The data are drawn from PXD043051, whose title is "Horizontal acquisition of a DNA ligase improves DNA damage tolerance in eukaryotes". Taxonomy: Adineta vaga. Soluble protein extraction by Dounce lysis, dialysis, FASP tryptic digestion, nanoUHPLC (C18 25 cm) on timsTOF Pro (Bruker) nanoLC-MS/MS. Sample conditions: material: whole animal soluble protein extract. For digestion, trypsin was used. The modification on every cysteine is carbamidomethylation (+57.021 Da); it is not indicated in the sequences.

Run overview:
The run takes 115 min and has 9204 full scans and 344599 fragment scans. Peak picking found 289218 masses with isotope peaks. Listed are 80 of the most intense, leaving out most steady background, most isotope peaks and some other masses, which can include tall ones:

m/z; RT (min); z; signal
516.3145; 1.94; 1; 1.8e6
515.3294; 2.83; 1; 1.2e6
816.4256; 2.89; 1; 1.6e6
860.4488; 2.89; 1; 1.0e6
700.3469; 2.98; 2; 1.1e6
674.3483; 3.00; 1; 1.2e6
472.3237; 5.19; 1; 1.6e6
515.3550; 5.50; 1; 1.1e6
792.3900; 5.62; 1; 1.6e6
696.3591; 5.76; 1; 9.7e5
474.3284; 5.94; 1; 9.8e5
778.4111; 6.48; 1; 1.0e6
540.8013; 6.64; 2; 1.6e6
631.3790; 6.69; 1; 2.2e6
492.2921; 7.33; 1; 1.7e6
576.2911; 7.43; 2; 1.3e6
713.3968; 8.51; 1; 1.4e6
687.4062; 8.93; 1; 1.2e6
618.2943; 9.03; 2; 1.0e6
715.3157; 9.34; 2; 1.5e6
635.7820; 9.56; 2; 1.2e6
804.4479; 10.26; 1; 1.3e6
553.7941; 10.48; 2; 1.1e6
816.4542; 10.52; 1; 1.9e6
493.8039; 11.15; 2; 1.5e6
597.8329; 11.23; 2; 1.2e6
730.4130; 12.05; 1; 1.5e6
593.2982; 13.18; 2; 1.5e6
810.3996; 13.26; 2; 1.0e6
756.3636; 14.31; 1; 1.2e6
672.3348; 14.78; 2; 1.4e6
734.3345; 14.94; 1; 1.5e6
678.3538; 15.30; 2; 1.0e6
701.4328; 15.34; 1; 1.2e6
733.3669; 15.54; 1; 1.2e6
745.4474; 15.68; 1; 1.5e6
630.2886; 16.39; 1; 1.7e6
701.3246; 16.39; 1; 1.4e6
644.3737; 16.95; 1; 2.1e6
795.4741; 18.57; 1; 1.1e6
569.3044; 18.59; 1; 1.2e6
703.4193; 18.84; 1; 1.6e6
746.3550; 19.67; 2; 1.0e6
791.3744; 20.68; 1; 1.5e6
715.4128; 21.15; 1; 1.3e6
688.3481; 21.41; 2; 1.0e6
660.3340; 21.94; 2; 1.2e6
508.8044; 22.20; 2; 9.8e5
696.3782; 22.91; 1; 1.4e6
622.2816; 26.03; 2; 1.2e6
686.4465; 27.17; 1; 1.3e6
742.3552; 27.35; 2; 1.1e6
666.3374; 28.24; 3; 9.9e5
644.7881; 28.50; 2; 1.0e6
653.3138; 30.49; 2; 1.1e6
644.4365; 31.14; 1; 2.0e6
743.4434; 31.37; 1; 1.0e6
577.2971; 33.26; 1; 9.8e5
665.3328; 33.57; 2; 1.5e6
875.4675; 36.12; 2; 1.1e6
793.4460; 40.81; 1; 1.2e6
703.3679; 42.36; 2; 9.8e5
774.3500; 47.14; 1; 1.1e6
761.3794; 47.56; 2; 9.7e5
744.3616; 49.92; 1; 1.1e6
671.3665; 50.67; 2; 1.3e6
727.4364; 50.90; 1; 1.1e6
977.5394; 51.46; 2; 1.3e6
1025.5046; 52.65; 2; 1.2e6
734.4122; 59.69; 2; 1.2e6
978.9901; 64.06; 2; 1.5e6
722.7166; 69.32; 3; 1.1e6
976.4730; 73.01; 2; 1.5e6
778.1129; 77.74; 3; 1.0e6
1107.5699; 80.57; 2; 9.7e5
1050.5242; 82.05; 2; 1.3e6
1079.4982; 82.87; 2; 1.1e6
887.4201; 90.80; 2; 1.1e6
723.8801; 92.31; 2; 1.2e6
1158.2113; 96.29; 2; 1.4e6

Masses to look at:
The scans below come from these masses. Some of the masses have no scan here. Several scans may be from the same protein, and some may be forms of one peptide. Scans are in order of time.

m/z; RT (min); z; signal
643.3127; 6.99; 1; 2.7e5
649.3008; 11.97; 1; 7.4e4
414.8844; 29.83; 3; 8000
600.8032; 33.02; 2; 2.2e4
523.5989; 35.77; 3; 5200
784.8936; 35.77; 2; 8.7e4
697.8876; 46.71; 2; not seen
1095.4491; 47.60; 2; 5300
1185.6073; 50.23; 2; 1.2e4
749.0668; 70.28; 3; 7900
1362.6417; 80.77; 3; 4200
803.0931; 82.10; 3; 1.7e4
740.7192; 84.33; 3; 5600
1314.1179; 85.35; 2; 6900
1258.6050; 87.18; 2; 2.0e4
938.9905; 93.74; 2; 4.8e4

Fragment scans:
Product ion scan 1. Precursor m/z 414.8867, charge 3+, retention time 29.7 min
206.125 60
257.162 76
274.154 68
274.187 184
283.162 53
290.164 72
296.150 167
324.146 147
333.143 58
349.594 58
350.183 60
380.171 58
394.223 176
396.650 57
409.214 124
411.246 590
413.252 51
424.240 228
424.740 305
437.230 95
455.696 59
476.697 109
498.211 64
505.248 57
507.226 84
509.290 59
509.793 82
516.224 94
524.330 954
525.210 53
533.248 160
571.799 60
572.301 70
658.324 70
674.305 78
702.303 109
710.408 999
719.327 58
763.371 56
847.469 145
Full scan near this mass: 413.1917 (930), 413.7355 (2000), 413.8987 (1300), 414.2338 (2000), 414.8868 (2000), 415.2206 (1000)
Ions assigned: y3^2 206.125 | y2-17 257.162 | y2 274.187 | internal HW-28 296.150 | internal HW 324.146 | y3-17 394.223 | p-17^3 409.214 | y3 411.246 | y6^2 424.240 | internal IHW 437.230 | y8^2 509.290 | b5-17 516.224 | y4 524.330 | b5 533.248 | b6-17 702.303 | y5 710.408 | b6 719.327 | y6 847.469
Putative peptide: (pyro)-ENGIHWIHVR
Certainty: favoured, 75%
From: a variant or close relative of Calponin-homology (CH) domain-containing protein (VCS650_LOCUS28019, A0A814ZGT8, Adineta steineri), if the peptide is right

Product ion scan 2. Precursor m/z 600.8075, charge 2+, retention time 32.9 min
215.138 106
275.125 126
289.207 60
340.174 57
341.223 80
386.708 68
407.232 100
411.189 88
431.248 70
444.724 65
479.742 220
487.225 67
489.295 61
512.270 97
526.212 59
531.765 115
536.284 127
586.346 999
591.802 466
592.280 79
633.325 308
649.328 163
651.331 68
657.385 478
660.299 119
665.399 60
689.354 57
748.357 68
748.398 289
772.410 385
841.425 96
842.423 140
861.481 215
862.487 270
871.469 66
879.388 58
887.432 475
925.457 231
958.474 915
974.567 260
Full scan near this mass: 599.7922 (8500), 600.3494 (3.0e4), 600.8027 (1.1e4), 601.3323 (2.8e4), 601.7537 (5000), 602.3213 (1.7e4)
Ions assigned: a2 215.138 | y6^2 386.708 | b4-18 411.189 | y8^2 479.742 | y3 489.295 | b5-18 526.212 | y9^2 536.284 | y4 586.346 | p-18^2 591.802 | y5 657.385 | y6 772.410 | y7 887.432 | y8 958.474
Putative peptide: ELADDAPWKR
Certainty: secure, 99%
From: Calponin-homology (CH) domain-containing protein (VCS650_LOCUS28019, A0A814ZGT8, Adineta steineri)

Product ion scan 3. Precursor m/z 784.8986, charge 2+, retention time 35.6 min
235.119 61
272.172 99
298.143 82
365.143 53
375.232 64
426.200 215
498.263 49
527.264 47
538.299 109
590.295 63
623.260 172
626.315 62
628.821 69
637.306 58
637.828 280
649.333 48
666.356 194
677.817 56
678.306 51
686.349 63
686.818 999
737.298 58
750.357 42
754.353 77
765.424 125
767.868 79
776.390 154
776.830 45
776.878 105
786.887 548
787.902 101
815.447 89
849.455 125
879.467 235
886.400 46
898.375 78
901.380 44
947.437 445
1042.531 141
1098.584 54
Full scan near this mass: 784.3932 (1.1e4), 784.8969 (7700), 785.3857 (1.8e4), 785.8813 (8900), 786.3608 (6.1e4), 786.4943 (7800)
Ions assigned: y3 375.232 | y4 538.299 | y5-17 649.333 | y5 666.356 | y6 765.424 | y7 879.467 | b8-17 886.400 | y8 1042.531
Putative peptide: IGNNQYNVQYTVR
Certainty: secure, 99%
From: a variant or close relative of Calponin-homology (CH) domain-containing protein (VCS650_LOCUS28019, A0A814ZGT8, Adineta steineri)

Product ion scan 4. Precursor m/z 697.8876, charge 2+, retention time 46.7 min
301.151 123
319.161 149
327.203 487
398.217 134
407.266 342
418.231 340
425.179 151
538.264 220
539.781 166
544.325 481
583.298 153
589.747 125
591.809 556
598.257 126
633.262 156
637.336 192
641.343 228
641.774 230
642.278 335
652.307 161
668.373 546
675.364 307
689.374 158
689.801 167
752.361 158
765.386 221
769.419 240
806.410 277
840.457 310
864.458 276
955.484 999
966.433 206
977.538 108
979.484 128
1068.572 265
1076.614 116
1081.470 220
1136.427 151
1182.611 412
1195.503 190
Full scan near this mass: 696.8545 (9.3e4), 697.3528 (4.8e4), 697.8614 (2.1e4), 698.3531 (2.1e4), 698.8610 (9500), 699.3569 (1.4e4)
Ions assigned: y3-18 301.151 | y3 319.161 | b3 327.203 | y4 418.231 | internal DATH 425.179 | y11-17^2 583.298 | y11^2 591.809 | y12^2 641.343 | y6 668.373 | p-17^2 689.374 | y7 769.419 | y8 840.457 | b8 864.458 | y9 955.484 | b9 977.538 | y10 1068.572 | b10 1076.614 | y11 1182.611
Putative peptide: LVNIDATHIVDGK
Certainty: secure, 99%
From: Calponin-homology (CH) domain-containing protein (VCS650_LOCUS28019, A0A814ZGT8, Adineta steineri)
Probable co-eluting peptide: LSNDCMMHFLK (2+), giving y3 407.266 | y4 544.325 | y5 675.364 | y6 806.410 | y7 966.433 | y8 1081.470 | b9 1136.427 | y9 1195.503

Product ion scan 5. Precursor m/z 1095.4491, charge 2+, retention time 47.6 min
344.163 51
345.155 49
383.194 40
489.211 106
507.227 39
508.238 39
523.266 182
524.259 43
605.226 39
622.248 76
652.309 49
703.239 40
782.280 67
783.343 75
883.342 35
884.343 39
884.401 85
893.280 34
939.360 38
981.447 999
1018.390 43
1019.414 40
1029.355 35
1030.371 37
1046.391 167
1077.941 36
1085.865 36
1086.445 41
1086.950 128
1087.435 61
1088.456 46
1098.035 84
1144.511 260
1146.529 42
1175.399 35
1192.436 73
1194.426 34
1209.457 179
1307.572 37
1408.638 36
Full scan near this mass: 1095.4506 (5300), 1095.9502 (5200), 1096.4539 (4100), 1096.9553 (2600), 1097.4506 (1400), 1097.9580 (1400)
Ions assigned: no ion series assigned
Putative peptide: no reliable match

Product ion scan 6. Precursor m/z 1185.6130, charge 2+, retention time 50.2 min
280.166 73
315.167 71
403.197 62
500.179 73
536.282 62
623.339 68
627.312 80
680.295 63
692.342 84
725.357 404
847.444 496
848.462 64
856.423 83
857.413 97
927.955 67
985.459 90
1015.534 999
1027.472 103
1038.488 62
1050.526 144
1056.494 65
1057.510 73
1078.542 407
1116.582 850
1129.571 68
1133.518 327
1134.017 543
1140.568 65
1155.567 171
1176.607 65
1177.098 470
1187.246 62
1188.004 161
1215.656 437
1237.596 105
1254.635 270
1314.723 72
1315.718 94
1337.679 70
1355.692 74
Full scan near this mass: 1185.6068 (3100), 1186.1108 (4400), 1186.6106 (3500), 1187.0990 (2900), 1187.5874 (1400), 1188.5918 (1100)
Ions assigned: no ion series assigned
Putative peptide: unidentified

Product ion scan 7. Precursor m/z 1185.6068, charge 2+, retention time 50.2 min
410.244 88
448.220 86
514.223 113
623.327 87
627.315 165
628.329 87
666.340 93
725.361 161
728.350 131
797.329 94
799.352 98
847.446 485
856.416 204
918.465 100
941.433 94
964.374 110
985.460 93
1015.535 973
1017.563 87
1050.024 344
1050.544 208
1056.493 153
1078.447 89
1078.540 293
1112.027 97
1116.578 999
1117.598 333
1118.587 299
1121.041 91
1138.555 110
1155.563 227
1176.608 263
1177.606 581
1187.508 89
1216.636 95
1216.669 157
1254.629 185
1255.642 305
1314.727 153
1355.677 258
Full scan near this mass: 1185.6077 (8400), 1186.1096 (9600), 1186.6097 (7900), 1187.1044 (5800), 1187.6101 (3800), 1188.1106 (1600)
Ions assigned: no ion series assigned
Putative peptide: unidentified

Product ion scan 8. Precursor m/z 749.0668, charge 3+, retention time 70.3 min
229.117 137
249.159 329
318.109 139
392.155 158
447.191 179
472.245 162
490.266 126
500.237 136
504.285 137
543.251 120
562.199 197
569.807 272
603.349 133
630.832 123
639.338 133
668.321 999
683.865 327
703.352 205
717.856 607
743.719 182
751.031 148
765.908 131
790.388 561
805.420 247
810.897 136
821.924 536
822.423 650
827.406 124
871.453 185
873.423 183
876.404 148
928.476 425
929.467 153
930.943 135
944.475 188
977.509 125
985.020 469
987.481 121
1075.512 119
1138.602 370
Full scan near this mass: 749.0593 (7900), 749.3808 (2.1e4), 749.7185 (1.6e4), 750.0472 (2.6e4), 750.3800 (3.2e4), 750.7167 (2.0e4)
Ions assigned: a2 249.159 | internal NYGG 392.155 | y4-17 490.266 | b4 504.285 | b5 603.349 | y15^2 821.924 | y15^2 M+1 822.423 | y16^2 871.453 | y17^2 928.476 | y18^2 985.020
Putative peptide: YLINVNYGGVPINHSPFNVK
Certainty: uncertain, 60%
From: a variant or close relative of Calponin-homology (CH) domain-containing protein (VCS650_LOCUS28019, A0A814ZGT8, Adineta steineri), if the peptide is right

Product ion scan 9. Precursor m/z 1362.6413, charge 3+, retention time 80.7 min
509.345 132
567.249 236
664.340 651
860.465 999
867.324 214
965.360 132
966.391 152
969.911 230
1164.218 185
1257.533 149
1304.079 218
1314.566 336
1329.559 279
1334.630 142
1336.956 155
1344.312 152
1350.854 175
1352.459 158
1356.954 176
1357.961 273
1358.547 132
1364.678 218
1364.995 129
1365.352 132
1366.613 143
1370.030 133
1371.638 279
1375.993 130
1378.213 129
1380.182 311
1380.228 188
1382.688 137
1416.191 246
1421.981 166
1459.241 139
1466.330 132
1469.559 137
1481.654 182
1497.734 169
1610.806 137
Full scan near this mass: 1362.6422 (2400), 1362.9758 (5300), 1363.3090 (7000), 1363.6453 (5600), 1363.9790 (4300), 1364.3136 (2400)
Ions assigned: y6 664.340 | y8 860.465 | b8 867.324 | b9 966.391 | b11 1257.533 | p-17^3 1356.954
Putative peptide: NMGDGTYQVQYAPYEQGPHQLEVTYENIPVPGSTFR
Certainty: uncertain, 60%
From: a variant or close relative of Calponin-homology (CH) domain-containing protein (VCS650_LOCUS28019, A0A814ZGT8, Adineta steineri), if the peptide is right

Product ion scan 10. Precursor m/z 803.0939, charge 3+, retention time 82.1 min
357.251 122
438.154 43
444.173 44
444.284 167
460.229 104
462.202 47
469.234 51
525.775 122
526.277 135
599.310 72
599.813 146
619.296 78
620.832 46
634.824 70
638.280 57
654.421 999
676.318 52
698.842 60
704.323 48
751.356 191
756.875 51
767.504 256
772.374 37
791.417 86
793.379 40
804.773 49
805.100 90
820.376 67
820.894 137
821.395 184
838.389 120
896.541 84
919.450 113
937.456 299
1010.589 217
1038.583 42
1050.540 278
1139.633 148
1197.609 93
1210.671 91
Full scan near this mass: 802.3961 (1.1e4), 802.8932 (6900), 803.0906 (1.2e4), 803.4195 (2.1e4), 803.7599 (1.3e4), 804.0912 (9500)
Ions assigned: no ion series assigned
Putative peptide: no reliable match

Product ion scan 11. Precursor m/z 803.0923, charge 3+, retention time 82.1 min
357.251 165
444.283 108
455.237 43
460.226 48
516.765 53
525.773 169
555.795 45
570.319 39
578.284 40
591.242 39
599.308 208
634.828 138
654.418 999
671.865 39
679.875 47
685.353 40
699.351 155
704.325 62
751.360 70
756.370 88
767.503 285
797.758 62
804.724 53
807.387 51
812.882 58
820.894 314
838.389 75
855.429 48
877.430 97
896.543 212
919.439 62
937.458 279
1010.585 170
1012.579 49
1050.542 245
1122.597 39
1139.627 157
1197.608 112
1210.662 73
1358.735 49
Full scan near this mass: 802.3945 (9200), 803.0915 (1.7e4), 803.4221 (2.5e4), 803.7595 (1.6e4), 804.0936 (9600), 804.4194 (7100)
Ions assigned: no ion series assigned
Putative peptide: not identified

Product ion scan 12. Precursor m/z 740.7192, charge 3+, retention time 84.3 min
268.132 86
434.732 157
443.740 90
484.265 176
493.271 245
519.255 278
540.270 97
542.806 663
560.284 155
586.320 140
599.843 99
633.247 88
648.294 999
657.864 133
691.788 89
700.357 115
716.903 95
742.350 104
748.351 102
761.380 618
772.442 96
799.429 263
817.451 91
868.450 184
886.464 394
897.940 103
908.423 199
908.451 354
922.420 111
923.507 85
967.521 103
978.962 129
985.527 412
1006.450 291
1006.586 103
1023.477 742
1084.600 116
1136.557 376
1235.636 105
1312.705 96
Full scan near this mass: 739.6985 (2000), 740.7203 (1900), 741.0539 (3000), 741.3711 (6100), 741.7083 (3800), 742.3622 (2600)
Ions assigned: b8-18^2 434.732 | b8^2 443.740 | b9-18^2 484.265 | b9^2 493.271 | y4 519.255 | b10^2 542.806 | b5 586.320 | y5 648.294 | b6 700.357 | y6 761.380 | b7 799.429 | b8-18 868.450 | b8 886.464 | y7 908.451 | b9-18 967.521 | b9 985.527 | y8-17 1006.450 | y8 1023.477 | b10 1084.600 | y9 1136.557 | y10 1235.636 | b12 1312.705
Putative peptide: SQKLENVSVVLDFLENTER
Certainty: secure, 99%
From: Calponin-homology (CH) domain-containing protein (VCS650_LOCUS28019, A0A814ZGT8, Adineta steineri)

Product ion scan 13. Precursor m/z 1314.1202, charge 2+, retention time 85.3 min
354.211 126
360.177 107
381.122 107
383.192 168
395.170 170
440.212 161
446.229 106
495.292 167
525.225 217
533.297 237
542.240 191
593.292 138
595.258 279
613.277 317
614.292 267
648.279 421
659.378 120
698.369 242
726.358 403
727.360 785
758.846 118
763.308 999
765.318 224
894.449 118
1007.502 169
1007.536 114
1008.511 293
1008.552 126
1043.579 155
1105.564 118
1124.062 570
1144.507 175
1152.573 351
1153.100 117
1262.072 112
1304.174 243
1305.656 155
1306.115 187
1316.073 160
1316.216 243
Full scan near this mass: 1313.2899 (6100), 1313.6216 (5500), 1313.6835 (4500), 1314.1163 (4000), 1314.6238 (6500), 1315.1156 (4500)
Ions assigned: b3 381.122 | internal PGLD 383.192 | y5 533.297 | b6 648.279 | b7 763.308 | y9 1007.502 | y21^2 1124.062 | b11 1144.507 | y22^2 1152.573
Putative peptide: CYGPGLDPQGVFLESPTEFTVDAK
Certainty: probable, 90%
From: a variant or close relative of Calponin-homology (CH) domain-containing protein (VCS650_LOCUS28019, A0A814ZGT8, Adineta steineri)
Probable co-eluting peptide: EHQFAIPAINVTSSSAINSVLEAAR (2+), giving b3 395.170 | b6 726.358 | b8 894.449 | b9 1007.536 | y10 1043.579

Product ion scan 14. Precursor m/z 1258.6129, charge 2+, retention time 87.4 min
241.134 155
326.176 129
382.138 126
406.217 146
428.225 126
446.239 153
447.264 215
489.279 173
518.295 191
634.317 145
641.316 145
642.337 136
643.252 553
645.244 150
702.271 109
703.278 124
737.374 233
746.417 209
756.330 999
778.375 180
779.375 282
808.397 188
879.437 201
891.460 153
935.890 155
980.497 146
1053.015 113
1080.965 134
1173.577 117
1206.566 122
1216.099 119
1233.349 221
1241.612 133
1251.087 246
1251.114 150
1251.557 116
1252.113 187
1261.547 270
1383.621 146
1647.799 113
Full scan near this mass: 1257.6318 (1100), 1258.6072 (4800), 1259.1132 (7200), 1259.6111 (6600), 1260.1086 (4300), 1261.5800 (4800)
Ions assigned: internal DEH 382.138 | y6 634.317 | b5 643.252 | b6 756.330 | y8 778.375 | y9 891.460
Putative peptide: FNDEHIPDSPFNVLIGSPFGDAK
Certainty: uncertain, 60%
From: a variant or close relative of Calponin-homology (CH) domain-containing protein (VCS650_LOCUS28019, A0A814ZGT8, Adineta steineri), if the peptide is right

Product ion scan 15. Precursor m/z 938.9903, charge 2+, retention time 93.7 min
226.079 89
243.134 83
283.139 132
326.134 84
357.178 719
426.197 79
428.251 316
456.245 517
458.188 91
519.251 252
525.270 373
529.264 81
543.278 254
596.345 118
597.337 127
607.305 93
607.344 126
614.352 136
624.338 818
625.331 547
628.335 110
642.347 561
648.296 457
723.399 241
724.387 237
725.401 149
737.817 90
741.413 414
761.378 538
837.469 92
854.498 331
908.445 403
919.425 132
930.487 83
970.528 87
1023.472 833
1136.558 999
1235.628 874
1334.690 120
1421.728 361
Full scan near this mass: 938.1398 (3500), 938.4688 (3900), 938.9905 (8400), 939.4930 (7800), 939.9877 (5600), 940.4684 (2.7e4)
Relative to scan 12, this peptide measures about 343.17 Da lighter. The peaks in common include that scan's y4, y5, y6, y7, y8, y9 and y10. Shifted by that mass: that scan's b6 to 357.178 (b3 here), b9 to 642.347 (b6 here), b10 to 741.413 (b7 here).
Ions assigned: b2 243.134 | b3 357.178 | a4 428.251 | b4 456.245 | y4 519.251 | b5-18 525.270 | b5 543.278 | a6 614.352 | b6-18 624.338 | b6 642.347 | y5 648.296 | b7-18 723.399 | b7-17 724.387 | b7 741.413 | y6 761.378 | b8-17 837.469 | b8 854.498 | y7 908.445 | y8 1023.472 | y9 1136.558 | y10 1235.628 | y11 1334.690 | y12 1421.728
Putative peptide: LENVSVVLDFLENTER
Certainty: secure, 99%
From: Calponin-homology (CH) domain-containing protein (VCS650_LOCUS28019, A0A814ZGT8, Adineta steineri)

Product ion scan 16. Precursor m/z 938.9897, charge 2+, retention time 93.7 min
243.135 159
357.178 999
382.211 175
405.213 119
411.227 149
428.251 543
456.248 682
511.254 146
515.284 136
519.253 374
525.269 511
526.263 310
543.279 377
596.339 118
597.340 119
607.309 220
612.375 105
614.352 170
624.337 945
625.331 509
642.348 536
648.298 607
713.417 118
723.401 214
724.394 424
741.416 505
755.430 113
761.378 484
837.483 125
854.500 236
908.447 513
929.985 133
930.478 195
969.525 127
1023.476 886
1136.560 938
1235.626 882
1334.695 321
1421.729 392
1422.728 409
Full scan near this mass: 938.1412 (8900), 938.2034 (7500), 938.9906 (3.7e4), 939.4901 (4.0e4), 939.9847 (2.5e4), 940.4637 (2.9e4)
Same precursor as scan 15 and at about the same time. Shared peaks include scan 15's y5, y6, y7, y8, y9, y10, y11 and y12.
Ions assigned: b2 243.135 | b3 357.178 | y3 405.213 | a4 428.251 | b4 456.248 | a5 515.284 | y4 519.253 | b5-18 525.269 | b5 543.279 | a6 614.352 | b6-18 624.337 | b6 642.348 | y5 648.298 | a7 713.417 | b7-18 723.401 | b7-17 724.394 | b7 741.416 | y6 761.378 | b8-17 837.483 | b8 854.500 | y7 908.447 | p-18^2 929.985 | p-17^2 930.478 | b9 969.525 | y8 1023.476 | y9 1136.560 | y10 1235.626 | y11 1334.695 | y12 1421.729 | y12 M+1 1422.728
Putative peptide: LENVSVVLDFLENTER
Certainty: secure, 99%
From: Calponin-homology (CH) domain-containing protein (VCS650_LOCUS28019, A0A814ZGT8, Adineta steineri)

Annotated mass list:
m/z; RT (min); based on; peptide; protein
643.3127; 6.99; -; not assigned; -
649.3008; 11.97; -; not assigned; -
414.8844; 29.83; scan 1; (pyro)-ENGIHWIHVR (uncertain); a variant or close relative of Calponin-homology (CH) domain-containing protein (A0A814ZGT8), if the peptide is right
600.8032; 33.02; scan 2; ELADDAPWKR; Calponin-homology (CH) domain-containing protein (A0A814ZGT8)
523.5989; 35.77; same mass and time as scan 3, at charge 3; IGNNQYNVQYTVR; a variant or close relative of Calponin-homology (CH) domain-containing protein (A0A814ZGT8)
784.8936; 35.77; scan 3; IGNNQYNVQYTVR; a variant or close relative of Calponin-homology (CH) domain-containing protein (A0A814ZGT8)
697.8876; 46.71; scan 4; LVNIDATHIVDGK; Calponin-homology (CH) domain-containing protein (A0A814ZGT8)
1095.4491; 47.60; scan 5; not assigned; -
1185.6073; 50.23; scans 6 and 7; not assigned; -
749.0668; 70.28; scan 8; YLINVNYGGVPINHSPFNVK (uncertain); a variant or close relative of Calponin-homology (CH) domain-containing protein (A0A814ZGT8), if the peptide is right
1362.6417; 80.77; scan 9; NMGDGTYQVQYAPYEQGPHQLEVTYENIPVPGSTFR (uncertain); a variant or close relative of Calponin-homology (CH) domain-containing protein (A0A814ZGT8), if the peptide is right
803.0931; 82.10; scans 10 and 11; not assigned; -
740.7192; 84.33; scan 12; SQKLENVSVVLDFLENTER; Calponin-homology (CH) domain-containing protein (A0A814ZGT8)
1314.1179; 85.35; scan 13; CYGPGLDPQGVFLESPTEFTVDAK; a variant or close relative of Calponin-homology (CH) domain-containing protein (A0A814ZGT8)
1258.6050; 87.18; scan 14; FNDEHIPDSPFNVLIGSPFGDAK (uncertain); a variant or close relative of Calponin-homology (CH) domain-containing protein (A0A814ZGT8), if the peptide is right
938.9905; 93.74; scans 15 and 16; LENVSVVLDFLENTER; Calponin-homology (CH) domain-containing protein (A0A814ZGT8)

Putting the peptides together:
- Scans 2, 3, 4, 12, 13, 15 and 16: 6 peptides of Calponin-homology (CH) domain-containing protein (VCS650_LOCUS28019, A0A814ZGT8, Adineta steineri) or of its close relatives. Scans 1, 8, 9 and 14 may belong here too.